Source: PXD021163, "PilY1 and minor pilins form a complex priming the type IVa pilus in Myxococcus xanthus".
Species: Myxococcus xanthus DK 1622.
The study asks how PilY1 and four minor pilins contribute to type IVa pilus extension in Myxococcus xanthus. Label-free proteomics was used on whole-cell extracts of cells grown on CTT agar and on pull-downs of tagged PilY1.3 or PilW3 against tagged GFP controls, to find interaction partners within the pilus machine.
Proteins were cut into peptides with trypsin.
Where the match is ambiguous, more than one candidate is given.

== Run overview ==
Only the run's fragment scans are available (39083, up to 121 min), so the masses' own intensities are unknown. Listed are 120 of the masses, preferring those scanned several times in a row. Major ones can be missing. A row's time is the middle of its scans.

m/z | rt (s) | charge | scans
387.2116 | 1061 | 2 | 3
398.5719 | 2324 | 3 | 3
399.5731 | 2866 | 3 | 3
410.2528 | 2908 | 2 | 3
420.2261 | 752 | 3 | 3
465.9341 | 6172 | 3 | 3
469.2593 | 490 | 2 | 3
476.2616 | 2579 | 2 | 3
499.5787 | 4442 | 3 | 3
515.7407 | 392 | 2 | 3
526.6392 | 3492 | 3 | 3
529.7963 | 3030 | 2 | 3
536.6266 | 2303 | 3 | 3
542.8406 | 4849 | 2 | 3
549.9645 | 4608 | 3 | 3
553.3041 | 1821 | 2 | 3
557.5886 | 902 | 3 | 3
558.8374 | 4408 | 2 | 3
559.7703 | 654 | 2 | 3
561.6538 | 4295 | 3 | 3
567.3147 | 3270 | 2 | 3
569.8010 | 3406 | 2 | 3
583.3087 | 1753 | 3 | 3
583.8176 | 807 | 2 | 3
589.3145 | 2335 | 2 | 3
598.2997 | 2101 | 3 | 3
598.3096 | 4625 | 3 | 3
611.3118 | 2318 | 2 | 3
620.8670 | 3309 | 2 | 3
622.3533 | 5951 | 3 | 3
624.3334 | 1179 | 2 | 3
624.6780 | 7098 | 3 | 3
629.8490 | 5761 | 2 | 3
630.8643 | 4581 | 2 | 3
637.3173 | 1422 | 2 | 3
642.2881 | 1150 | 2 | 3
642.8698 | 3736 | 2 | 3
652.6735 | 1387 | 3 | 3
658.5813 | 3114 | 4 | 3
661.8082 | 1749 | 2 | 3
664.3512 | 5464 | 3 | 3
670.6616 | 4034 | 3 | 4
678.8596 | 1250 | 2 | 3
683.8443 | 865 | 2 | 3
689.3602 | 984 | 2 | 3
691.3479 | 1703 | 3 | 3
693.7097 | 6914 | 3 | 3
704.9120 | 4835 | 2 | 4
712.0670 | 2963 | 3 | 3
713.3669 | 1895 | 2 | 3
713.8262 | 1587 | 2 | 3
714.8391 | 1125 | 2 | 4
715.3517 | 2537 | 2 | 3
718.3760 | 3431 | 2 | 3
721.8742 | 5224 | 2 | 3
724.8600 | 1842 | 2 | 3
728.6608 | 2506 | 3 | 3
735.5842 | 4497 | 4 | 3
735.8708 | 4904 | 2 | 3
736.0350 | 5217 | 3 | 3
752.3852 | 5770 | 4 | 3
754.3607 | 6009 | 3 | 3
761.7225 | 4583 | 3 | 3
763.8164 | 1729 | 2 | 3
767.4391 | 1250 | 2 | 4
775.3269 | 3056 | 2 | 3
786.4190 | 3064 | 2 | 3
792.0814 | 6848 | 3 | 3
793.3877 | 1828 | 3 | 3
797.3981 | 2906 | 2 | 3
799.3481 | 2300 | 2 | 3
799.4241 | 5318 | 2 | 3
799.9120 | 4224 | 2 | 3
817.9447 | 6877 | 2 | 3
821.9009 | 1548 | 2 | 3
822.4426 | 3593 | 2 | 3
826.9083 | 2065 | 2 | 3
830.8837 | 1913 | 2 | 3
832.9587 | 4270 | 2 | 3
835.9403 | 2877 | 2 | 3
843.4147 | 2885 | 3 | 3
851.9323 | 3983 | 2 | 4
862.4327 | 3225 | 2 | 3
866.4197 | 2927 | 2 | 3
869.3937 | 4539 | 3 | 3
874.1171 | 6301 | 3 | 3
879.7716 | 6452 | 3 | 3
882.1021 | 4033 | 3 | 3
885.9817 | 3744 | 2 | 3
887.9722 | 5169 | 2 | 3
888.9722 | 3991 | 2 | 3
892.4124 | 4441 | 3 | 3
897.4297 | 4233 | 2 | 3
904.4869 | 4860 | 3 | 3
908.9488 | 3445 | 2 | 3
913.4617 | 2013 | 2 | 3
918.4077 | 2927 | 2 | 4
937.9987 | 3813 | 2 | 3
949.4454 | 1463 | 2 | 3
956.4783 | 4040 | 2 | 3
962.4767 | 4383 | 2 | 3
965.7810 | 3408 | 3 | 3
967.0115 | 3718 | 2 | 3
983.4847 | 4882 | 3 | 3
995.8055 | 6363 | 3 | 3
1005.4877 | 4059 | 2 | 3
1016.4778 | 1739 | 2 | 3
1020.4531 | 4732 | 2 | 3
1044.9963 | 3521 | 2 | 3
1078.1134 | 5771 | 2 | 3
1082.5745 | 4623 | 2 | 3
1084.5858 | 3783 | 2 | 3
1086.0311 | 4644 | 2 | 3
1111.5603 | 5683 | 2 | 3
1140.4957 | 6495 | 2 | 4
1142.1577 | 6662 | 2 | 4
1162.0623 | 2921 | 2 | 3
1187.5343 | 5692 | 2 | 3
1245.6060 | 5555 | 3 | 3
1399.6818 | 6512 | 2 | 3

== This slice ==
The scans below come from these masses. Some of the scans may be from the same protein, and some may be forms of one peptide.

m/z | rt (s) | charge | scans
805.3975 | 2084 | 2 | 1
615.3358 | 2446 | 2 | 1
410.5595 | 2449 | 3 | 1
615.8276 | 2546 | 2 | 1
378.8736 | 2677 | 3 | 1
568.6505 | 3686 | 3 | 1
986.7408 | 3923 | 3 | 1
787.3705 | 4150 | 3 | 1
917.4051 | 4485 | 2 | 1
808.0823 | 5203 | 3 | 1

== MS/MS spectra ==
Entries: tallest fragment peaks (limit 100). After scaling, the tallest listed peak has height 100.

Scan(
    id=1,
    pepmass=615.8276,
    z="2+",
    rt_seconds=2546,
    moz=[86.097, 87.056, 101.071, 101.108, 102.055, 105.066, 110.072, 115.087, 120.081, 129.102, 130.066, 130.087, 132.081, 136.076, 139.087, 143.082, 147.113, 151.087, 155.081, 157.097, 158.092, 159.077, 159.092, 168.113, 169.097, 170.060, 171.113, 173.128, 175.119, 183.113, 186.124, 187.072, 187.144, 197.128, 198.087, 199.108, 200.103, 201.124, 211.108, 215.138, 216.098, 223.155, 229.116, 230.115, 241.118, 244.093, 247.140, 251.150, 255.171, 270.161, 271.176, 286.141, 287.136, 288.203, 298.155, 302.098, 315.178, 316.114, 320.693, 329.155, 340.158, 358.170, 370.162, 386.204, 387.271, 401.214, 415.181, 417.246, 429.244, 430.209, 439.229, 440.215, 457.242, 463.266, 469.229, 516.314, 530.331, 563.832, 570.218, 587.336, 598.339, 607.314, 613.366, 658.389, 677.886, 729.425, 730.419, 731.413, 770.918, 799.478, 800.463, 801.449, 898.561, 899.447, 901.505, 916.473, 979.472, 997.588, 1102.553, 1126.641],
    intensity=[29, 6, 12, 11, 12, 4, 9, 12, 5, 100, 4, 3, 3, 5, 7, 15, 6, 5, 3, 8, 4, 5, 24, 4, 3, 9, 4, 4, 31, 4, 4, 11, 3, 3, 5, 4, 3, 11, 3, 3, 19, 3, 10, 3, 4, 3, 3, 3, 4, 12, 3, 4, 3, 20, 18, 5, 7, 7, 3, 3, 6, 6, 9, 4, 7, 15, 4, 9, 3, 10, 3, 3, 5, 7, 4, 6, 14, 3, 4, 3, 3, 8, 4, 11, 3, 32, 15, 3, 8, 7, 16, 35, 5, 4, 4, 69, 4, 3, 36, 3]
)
Top candidate: KWN[Deamidated]ADVEVIR
Match probability: 0.99
Protein: SGNH/GDSL hydrolase family protein (MXAN_0133, Q1DG08)
Ion assignments: imm L/I (86.097) | a1 (101.108) | imm E (102.055) | y1-NH3 (158.092) | imm W (159.092) | y1 (175.119) | y2-NH3 (271.176) | int(ADV) (286.141) | y2 (288.203) | b2-NH3 (298.155) | int(N[Deamidated]AD) (302.098) | b2 (315.178) | y3 (387.271) | int(ADVE) (415.181) | b3 (430.209) | y4 (516.314) | precursor-NH3(2+) (607.314) | y7 (801.449) | y8-NH3 (899.447) | y8 (916.473) | y9 (1102.553)

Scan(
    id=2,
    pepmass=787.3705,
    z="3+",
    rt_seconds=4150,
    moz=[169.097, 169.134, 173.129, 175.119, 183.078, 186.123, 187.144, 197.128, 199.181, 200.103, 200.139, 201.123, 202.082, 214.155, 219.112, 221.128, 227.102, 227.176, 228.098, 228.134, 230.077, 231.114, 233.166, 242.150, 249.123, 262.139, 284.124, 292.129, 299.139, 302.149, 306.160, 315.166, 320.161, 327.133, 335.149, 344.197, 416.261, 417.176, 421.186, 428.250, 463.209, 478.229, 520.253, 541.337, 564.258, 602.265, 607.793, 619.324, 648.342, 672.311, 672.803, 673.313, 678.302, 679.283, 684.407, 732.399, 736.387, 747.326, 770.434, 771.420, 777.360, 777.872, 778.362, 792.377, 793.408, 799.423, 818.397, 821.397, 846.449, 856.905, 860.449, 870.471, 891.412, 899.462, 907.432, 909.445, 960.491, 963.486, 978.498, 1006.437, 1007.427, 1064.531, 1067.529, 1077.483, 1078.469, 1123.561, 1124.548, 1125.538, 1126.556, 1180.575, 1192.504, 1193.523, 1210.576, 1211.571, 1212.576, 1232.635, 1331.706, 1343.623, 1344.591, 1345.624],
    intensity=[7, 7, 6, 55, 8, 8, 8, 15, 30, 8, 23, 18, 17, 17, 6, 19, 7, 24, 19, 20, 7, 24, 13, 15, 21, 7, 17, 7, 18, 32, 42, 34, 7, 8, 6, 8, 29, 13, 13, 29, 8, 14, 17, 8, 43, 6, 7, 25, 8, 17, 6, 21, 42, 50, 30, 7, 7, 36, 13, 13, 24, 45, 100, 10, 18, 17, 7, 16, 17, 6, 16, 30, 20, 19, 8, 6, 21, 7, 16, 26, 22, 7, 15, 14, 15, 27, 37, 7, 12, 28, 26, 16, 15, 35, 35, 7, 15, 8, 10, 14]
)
Top candidate: IISNIYYPGFN[Deamidated]ADNVNTQC[Carbamidomethyl]R
Match probability: 0.40
Alternatives: something else (0.60)
Protein: SGNH/GDSL hydrolase family protein (MXAN_0133, Q1DG08), if the peptide is right
Ion assignments: y1 (175.119) | a2 (199.181) | b2 (227.176) | int(PGF) (302.149) | int(ISN) (315.166) | y2 (335.149) | int(PGFN[Deamidated]) (417.176) | b4 (428.250) | y3 (463.209) | int(SNIY) (478.229) | b5 (541.337) | y4 (564.258) | y5 (678.302) | y13(2+) (747.326) | y6 (777.360) | y7 (891.412) | y8 (1006.437) | y9 (1077.483) | y10 (1192.504)

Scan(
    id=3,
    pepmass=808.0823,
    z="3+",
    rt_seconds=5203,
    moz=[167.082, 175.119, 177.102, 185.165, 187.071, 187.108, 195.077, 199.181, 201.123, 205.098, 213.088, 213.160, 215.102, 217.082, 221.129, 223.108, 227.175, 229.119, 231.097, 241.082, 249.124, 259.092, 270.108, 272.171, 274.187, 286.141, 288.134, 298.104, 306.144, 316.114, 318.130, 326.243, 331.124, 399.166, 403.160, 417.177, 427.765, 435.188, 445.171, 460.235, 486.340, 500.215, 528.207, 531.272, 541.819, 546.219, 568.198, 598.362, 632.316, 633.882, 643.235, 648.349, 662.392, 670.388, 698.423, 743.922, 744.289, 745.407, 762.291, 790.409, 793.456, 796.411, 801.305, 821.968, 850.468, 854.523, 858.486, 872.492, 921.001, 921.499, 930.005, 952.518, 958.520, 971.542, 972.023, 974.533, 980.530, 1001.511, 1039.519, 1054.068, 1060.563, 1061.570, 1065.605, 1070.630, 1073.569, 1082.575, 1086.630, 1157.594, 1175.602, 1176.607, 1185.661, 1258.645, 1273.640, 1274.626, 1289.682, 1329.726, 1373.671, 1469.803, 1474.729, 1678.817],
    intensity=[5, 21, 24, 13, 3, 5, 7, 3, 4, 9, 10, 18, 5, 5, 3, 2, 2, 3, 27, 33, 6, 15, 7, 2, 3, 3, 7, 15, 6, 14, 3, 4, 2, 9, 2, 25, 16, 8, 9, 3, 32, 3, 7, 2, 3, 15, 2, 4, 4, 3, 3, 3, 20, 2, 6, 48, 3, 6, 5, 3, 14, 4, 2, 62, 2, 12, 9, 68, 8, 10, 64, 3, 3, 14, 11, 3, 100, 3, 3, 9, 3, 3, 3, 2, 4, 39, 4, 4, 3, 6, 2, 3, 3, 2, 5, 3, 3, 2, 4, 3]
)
Top candidate: EEGFTDTGVYGALLDRPDVLVR
Match probability: 0.99
Protein: Alanine racemase domain protein (MXAN_3124, Q1D7P6)
Ion assignments: y1 (175.119) | int(GF-CO) (177.102) | int(VL-CO) (185.165) | int(EG) (187.071) | int(DV-CO) (187.108) | int(LL-CO) (199.181) | int(LD-CO) (201.123) | int(GF) (205.098) | int(PD) (213.088) | int(VL) (213.160) | int(DV) (215.102) | int(TD) (217.082) | int(FT-CO) (221.129) | int(LL) (227.175) | int(LD) (229.119) | a2 (231.097) | b2-H2O (241.082) | int(FT) (249.124) | b2 (259.092) | y2 (274.187) | int(GFT-H2O) (288.134) | b3-H2O (298.104) | int(GFT) (306.144) | b3 (316.114) | int(TDT) (318.130) | y7(2+) (427.765) | int(EGFT) (435.188) | b4-H2O (445.171) | y4 (486.340) | y9(2+) (541.819) | b5-H2O (546.219) | y10(2+) (598.362) | y11(2+) (633.882) | y12(2+) (662.392) | y6 (698.423) | y13(2+) (743.922) | b7-H2O (762.291) | y14(2+) (793.456) | y15(2+) (821.968) | y7 (854.523) | y16(2+) (872.492) | y17-H2O(2+) (921.001) | y17-NH3(2+) (921.499) | y17(2+) (930.005) | y8-NH3 (952.518) | y18-NH3(2+) (972.023) | y18(2+) (980.530) | y19(2+) (1054.068) | y9-NH3 (1065.605) | y20-H2O(2+) (1073.569) | y20(2+) (1082.575) | y13-NH3 (1469.803)

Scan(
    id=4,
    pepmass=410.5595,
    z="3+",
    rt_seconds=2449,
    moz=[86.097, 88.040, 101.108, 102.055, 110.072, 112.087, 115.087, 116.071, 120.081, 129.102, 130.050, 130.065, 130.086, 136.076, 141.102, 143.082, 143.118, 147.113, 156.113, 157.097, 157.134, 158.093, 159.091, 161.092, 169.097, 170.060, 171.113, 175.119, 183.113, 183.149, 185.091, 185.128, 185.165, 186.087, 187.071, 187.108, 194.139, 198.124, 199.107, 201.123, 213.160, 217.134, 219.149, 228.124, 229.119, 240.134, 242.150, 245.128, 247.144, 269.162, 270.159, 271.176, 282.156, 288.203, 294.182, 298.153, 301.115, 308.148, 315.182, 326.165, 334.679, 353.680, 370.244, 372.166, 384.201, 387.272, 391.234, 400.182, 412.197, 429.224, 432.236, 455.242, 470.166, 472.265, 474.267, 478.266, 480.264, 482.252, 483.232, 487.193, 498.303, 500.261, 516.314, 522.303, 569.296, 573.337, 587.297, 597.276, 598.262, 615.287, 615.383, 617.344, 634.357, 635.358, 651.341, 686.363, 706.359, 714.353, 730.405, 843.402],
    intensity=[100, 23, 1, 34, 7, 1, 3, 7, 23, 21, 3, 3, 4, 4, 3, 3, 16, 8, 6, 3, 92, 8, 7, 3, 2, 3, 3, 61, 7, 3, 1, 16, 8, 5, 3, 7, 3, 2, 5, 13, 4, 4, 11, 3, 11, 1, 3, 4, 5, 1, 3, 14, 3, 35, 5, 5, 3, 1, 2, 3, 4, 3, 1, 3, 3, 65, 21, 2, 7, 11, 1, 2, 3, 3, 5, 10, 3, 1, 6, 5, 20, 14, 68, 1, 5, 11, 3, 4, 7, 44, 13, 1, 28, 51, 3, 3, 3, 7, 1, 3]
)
Compared with scan 1, this peptide measures about 0.98 Da lighter. Recurring here: scan 1's b2, y1, y2, y3 and y4. Shifted by that mass: scan 1's b3 to 429.224.
Top candidate: KWNADVEVIR
Match probability: 0.99
Protein: SGNH/GDSL hydrolase family protein (MXAN_0133, Q1DG08)
Ion assignments: imm L/I (86.097) | imm D (88.040) | a1 (101.108) | imm E (102.055) | imm R-NH3 (112.087) | b2(2+) (158.093) | imm W (159.091) | y1 (175.119) | int(VI-CO) (185.165) | int(NA) (186.087) | int(AD) (187.071) | y3(2+) (194.139) | int(VE-CO) (201.123) | int(VI) (213.160) | int(VE) (229.119) | y2-NH3 (271.176) | y2 (288.203) | b2-NH3 (298.153) | int(NAD) (301.115) | b5(2+) (308.148) | b2 (315.182) | y3-NH3 (370.244) | int(WNA) (372.166) | y3 (387.272) | int(NADV) (400.182) | b3-NH3 (412.197) | b3 (429.224) | a4 (472.265) | b4-H2O (482.252) | b4-NH3 (483.232) | int(WNAD) (487.193) | y4-H2O (498.303) | b4 (500.261) | y4 (516.314) | a5 (587.297) | b5-H2O (597.276) | b5-NH3 (598.262) | b5 (615.287) | y5 (615.383) | a6 (686.363) | b6 (714.353) | y6 (730.405) | b7 (843.402)

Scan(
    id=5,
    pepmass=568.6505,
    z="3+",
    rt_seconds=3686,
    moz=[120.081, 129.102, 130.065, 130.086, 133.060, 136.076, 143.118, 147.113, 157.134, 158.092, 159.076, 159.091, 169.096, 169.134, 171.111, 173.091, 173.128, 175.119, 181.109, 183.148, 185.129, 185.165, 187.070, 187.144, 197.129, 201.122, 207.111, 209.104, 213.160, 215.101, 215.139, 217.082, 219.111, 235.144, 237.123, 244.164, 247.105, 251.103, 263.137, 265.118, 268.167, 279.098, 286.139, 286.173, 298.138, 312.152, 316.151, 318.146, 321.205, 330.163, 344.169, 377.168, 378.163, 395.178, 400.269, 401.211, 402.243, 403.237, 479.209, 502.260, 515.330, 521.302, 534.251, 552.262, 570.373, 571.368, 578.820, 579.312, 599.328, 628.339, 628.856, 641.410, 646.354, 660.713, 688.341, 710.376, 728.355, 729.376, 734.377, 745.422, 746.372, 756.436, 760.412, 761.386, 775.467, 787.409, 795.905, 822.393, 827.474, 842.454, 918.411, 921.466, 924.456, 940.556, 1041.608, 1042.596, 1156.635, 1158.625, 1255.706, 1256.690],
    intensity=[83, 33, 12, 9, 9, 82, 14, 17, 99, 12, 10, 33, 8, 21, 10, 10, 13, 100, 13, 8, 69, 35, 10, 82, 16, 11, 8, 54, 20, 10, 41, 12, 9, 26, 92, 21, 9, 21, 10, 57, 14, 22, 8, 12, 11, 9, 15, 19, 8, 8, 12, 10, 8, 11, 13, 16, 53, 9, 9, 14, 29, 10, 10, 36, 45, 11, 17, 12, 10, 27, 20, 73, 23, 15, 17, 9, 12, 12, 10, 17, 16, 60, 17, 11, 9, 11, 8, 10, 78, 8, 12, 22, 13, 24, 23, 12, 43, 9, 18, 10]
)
Top candidate: LATYVDTLADAGLRPK
Match probability: 0.99
Protein: Alanine racemase domain protein (MXAN_3124, Q1D7P6)
Ion assignments: y1-H2O (129.102) | y1-NH3 (130.086) | imm Y (136.076) | y1 (147.113) | a2 (157.134) | b2 (185.129) | y2 (244.164) | b3-H2O (268.167) | b3 (286.173) | int(VDT-H2O) (298.138) | int(VDT) (316.151) | y6(2+) (321.205) | int(DTL) (330.163) | y3 (400.269) | y10(2+) (521.302) | y5 (570.373) | y11(2+) (578.820) | y6 (641.410) | b7-H2O (746.372) | y7 (756.436) | y14(2+) (760.412) | y15-NH3(2+) (787.409) | y8 (827.474) | y9 (940.556) | y10 (1041.608) | y11 (1156.635) | y12 (1255.706)

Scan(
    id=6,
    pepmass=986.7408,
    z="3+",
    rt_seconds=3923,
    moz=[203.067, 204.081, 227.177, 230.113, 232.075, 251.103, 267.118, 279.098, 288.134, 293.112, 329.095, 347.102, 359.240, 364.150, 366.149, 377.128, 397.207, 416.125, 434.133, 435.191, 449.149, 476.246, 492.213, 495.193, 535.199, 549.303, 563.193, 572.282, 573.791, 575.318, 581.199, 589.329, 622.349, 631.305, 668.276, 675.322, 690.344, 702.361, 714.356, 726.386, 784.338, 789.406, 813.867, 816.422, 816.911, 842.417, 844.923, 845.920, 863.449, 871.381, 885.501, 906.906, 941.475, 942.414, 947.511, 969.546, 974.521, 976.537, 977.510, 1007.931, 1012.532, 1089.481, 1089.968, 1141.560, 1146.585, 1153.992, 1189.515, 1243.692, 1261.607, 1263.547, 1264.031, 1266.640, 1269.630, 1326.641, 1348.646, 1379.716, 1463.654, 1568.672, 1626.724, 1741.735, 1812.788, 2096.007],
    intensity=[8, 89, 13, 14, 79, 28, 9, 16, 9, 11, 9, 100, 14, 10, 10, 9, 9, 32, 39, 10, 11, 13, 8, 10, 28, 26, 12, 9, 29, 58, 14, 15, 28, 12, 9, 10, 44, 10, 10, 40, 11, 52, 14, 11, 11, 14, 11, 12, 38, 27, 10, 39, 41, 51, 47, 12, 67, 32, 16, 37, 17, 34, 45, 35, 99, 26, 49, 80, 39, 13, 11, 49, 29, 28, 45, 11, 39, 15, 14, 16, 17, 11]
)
Top candidate: C[Carbamidomethyl]ADSFAEYMAADYDSN[Deamidated]GDGKVDSEAIR
Match probability: 0.99
Protein: SGNH/GDSL hydrolase family protein (MXAN_0133, Q1DG08)
Ion assignments: int(DS) (203.067) | a2 (204.081) | b2 (232.075) | int(DY-CO) (251.103) | int(DY) (279.098) | int(EY) (293.112) | b3-H2O (329.095) | b3 (347.102) | y3 (359.240) | int(AEY) (364.150) | int(YMA) (366.149) | b4-H2O (416.125) | b4 (434.133) | int(AEYM) (495.193) | b5-H2O (563.193) | y11(2+) (573.791) | y5 (575.318) | b5 (581.199) | y12(2+) (631.305) | y6 (690.344) | y7 (789.406) | y15(2+) (813.867) | y16(2+) (871.381) | y17(2+) (906.906) | y18(2+) (942.414) | y9 (974.521) | y19(2+) (1007.931) | y20(2+) (1089.481) | y11 (1146.585) | y21(2+) (1153.992) | y22(2+) (1189.515) | y12 (1261.607) | y13 (1348.646) | y14 (1463.654) | y15 (1626.724) | y16 (1741.735) | y17 (1812.788)

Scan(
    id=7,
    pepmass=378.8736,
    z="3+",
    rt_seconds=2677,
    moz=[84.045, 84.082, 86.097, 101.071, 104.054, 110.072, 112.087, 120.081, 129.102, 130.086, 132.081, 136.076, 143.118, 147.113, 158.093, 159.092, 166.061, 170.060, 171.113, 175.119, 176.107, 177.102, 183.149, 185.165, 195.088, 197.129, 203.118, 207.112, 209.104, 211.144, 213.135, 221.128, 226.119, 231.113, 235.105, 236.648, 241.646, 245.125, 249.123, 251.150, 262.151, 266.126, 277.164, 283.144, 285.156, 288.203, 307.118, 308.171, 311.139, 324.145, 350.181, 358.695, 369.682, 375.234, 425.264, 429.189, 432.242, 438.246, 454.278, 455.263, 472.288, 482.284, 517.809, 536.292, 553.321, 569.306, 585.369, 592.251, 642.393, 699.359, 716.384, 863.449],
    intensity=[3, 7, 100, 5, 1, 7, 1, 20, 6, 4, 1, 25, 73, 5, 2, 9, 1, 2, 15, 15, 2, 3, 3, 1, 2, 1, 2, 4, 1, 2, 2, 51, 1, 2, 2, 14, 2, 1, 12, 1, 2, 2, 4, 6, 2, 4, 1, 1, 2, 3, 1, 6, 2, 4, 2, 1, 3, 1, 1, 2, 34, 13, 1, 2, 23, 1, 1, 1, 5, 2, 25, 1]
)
Top candidate: GITFYAGHLR
Match probability: 0.99
Protein: Alanine racemase domain protein (MXAN_3124, Q1D7P6)
Ion assignments: imm L/I (86.097) | imm H (110.072) | imm R-NH3 (112.087) | imm F (120.081) | imm Y (136.076) | a2 (143.118) | y1-NH3 (158.093) | b2 (171.113) | y1 (175.119) | int(GH) (195.088) | y3(2+) (213.135) | int(TF-CO) (221.128) | int(TF-H2O) (231.113) | y4(2+) (241.646) | int(TF) (249.123) | int(HL) (251.150) | int(AGH) (266.126) | y5(2+) (277.164) | int(FY-CO) (283.144) | y2 (288.203) | int(GHL) (308.171) | int(FY) (311.139) | y6-NH3(2+) (350.181) | y6(2+) (358.695) | y3 (425.264) | int(YAGH) (429.189) | y4 (482.284) | y5-NH3 (536.292) | y5 (553.321) | y6-NH3 (699.359) | y6 (716.384) | y7 (863.449)

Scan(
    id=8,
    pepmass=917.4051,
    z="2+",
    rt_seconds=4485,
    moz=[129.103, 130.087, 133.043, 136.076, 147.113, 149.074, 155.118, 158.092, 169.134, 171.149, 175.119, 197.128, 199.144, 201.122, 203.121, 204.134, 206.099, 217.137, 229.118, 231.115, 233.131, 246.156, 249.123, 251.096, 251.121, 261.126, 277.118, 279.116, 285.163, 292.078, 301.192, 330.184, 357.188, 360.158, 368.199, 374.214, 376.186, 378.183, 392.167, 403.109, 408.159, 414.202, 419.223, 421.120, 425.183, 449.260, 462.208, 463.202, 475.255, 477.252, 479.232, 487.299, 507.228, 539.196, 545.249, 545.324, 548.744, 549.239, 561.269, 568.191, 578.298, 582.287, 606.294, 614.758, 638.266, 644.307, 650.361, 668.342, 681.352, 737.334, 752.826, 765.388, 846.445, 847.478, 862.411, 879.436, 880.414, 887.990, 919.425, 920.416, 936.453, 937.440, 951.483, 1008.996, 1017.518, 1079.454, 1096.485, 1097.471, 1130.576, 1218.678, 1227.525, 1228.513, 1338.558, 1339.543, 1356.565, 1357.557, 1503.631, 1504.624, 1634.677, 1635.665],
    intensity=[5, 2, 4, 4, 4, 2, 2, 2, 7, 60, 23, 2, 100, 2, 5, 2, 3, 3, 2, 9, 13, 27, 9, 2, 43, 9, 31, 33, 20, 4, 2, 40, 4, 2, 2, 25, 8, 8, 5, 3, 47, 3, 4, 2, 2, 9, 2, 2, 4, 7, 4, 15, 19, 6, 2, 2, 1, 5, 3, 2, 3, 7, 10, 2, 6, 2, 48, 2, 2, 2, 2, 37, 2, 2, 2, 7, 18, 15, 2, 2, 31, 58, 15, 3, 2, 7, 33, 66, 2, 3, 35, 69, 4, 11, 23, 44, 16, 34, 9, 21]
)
Top candidate: VVMFEMC[Carbamidomethyl]GN[Deamidated]DYLQAR
Match probability: 0.98
Protein: SGNH/GDSL hydrolase family protein (MXAN_0133, Q1DG08)
Ion assignments: imm C(cam) (133.043) | imm Y (136.076) | y1-NH3 (158.092) | a2 (171.149) | y1 (175.119) | b2 (199.144) | int(VM-CO) (203.121) | int(VM) (231.115) | y2 (246.156) | int(FE-CO) (249.123) | int(MF-CO) (251.121) | int(FE) (277.118) | int(MF) (279.116) | int(MC[Carbamidomethyl]) (292.078) | b3 (330.184) | y3-NH3 (357.188) | y3 (374.214) | int(VMF) (378.183) | int(EMC[Carbamidomethyl]-H2O) (403.109) | int(MFE) (408.159) | int(EMC[Carbamidomethyl]) (421.120) | a4 (449.260) | b4 (477.252) | y4 (487.299) | int(VMFE) (507.228) | int(MFEM) (539.196) | y9(2+) (549.239) | int(FEMC[Carbamidomethyl]) (568.191) | a5 (578.298) | b5 (606.294) | y10(2+) (614.758) | y5 (650.361) | b6 (737.334) | y6 (765.388) | y7-H2O (862.411) | y7 (880.414) | y8-H2O (919.425) | y8-NH3 (920.416) | y8 (937.440) | y9-H2O (1079.454) | y9 (1097.471) | y10 (1228.513) | y11-H2O (1339.543) | y11 (1357.557) | y12 (1504.624) | y13 (1635.665)

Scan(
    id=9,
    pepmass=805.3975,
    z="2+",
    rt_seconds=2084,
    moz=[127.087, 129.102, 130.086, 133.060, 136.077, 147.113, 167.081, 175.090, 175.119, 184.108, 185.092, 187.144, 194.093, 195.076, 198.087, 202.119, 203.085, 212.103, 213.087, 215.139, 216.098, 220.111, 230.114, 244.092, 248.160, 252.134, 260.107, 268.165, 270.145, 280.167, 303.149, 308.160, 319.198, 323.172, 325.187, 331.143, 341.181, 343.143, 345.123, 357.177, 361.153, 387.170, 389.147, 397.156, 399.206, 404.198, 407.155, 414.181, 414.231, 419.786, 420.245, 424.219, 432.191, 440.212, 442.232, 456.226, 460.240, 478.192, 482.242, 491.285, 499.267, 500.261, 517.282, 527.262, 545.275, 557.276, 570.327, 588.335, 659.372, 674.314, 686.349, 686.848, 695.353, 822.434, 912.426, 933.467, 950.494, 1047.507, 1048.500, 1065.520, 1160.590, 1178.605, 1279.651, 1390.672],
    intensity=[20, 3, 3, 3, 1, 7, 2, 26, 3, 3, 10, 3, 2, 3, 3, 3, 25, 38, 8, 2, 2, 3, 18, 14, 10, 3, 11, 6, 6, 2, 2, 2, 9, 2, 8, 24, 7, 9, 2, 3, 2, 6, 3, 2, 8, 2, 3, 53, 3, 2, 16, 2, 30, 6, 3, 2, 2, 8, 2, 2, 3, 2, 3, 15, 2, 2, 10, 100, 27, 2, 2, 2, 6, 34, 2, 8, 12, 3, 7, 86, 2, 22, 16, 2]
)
Top candidate: AMQTIN[Deamidated]QYAPATATK
Match probability: 0.99
Protein: SGNH/GDSL hydrolase family protein (MXAN_0133, Q1DG08)
Ion assignments: y1-H2O (129.102) | y1-NH3 (130.086) | imm Y (136.077) | y1 (147.113) | a2 (175.090) | int(TI-CO) (187.144) | int(QT-CO) (202.119) | b2 (203.085) | int(QT-H2O) (212.103) | int(TI) (215.139) | int(N[Deamidated]Q-CO) (216.098) | int(QT) (230.114) | int(N[Deamidated]Q) (244.092) | y2 (248.160) | int(PAT-H2O) (252.134) | int(MQ) (260.107) | int(PAT) (270.145) | a3 (303.149) | y3 (319.198) | b3 (331.143) | int(APAT) (341.181) | int(MQT-H2O) (343.143) | int(IN[Deamidated]Q) (357.177) | int(MQT) (361.153) | a4 (404.198) | int(N[Deamidated]QY) (407.155) | b4-H2O (414.181) | y4 (420.245) | b4 (432.191) | int(PATAT) (442.232) | int(N[Deamidated]QYA) (478.192) | y5 (491.285) | a5 (517.282) | b5-H2O (527.262) | b5 (545.275) | y6-H2O (570.327) | y6 (588.335) | y7 (659.372) | y13-H2O(2+) (695.353) | y8 (822.434) | y9-NH3 (933.467) | y9 (950.494) | y10-H2O (1047.507) | y10-NH3 (1048.500) | y10 (1065.520) | y11-H2O (1160.590) | y11 (1178.605) | y12 (1279.651)

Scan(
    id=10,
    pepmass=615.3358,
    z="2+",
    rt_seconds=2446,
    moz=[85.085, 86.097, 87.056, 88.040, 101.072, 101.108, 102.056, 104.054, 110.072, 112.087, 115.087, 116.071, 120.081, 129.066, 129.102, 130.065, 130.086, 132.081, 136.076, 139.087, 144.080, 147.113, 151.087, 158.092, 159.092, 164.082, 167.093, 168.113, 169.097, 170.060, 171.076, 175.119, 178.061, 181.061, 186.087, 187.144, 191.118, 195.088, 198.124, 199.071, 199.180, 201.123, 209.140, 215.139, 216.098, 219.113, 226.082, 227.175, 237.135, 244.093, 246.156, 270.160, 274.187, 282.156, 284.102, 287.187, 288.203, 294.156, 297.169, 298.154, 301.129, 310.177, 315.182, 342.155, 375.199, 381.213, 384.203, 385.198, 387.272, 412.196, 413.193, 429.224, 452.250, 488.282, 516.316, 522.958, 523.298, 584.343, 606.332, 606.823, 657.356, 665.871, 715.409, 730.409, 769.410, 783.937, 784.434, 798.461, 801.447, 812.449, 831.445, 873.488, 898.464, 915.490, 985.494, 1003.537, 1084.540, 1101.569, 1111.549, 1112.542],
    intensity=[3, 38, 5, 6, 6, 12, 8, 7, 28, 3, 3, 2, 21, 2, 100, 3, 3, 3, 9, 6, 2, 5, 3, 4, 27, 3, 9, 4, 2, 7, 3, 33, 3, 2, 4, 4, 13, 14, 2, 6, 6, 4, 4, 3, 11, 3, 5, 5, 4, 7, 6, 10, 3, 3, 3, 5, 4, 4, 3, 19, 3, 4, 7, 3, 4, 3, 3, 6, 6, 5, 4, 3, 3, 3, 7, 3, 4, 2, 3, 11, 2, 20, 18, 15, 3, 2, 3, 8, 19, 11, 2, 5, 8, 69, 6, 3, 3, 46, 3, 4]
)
Same neutral mass as scan 4, in a different charge state and at about the same time. Recurring here: scan 4's b2, b3, y1, y2, y3, y4 and y6.
Top candidate: KWNADVEVIR
Match probability: 0.99
Protein: SGNH/GDSL hydrolase family protein (MXAN_0133, Q1DG08)
Ion assignments: imm L/I (86.097) | imm N (87.056) | imm D (88.040) | a1 (101.108) | imm E (102.056) | imm R-NH3 (112.087) | y1-NH3 (158.092) | imm W (159.092) | y1 (175.119) | int(NA) (186.087) | a2 (287.187) | y2 (288.203) | b2-H2O (297.169) | b2-NH3 (298.154) | int(WN) (301.129) | b2 (315.182) | y3 (387.272) | b3-NH3 (412.196) | b3 (429.224) | y4 (516.316) | precursor-H2O(2+) (606.332) | precursor-NH3(2+) (606.823) | y6 (730.409) | y7 (801.447) | y8-NH3 (898.464) | y8 (915.490) | y9-NH3 (1084.540) | y9 (1101.569)

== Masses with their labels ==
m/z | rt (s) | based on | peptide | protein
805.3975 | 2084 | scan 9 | AMQTIN[Deamidated]QYAPATATK | SGNH/GDSL hydrolase family protein (Q1DG08)
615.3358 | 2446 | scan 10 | KWNADVEVIR | SGNH/GDSL hydrolase family protein (Q1DG08)
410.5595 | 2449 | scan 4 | KWNADVEVIR | SGNH/GDSL hydrolase family protein (Q1DG08)
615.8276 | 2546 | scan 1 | KWN[Deamidated]ADVEVIR | SGNH/GDSL hydrolase family protein (Q1DG08)
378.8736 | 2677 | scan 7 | GITFYAGHLR | Alanine racemase domain protein (Q1D7P6)
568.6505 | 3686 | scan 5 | LATYVDTLADAGLRPK | Alanine racemase domain protein (Q1D7P6)
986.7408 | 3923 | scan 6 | C[Carbamidomethyl]ADSFAEYMAADYDSN[Deamidated]GDGKVDSEAIR | SGNH/GDSL hydrolase family protein (Q1DG08)
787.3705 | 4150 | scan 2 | IISNIYYPGFN[Deamidated]ADNVNTQC[Carbamidomethyl]R (only a guess) | SGNH/GDSL hydrolase family protein (Q1DG08), if the peptide is right
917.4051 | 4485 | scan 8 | VVMFEMC[Carbamidomethyl]GN[Deamidated]DYLQAR | SGNH/GDSL hydrolase family protein (Q1DG08)
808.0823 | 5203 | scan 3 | EEGFTDTGVYGALLDRPDVLVR | Alanine racemase domain protein (Q1D7P6)

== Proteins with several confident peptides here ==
- Scans 1, 4, 6, 8, 9 and 10: 4 peptides of SGNH/GDSL hydrolase family protein (MXAN_0133, Q1DG08). These scans cover residues 83-92, 122-136, 165-179 and 235-261 of its 350 residues. Scan 2 may belong here too.
- Scans 3, 5 and 7: 3 peptides of Alanine racemase domain protein (MXAN_3124, Q1D7P6). These scans cover residues 167-176, 193-208 and 282-303 of its 363 residues.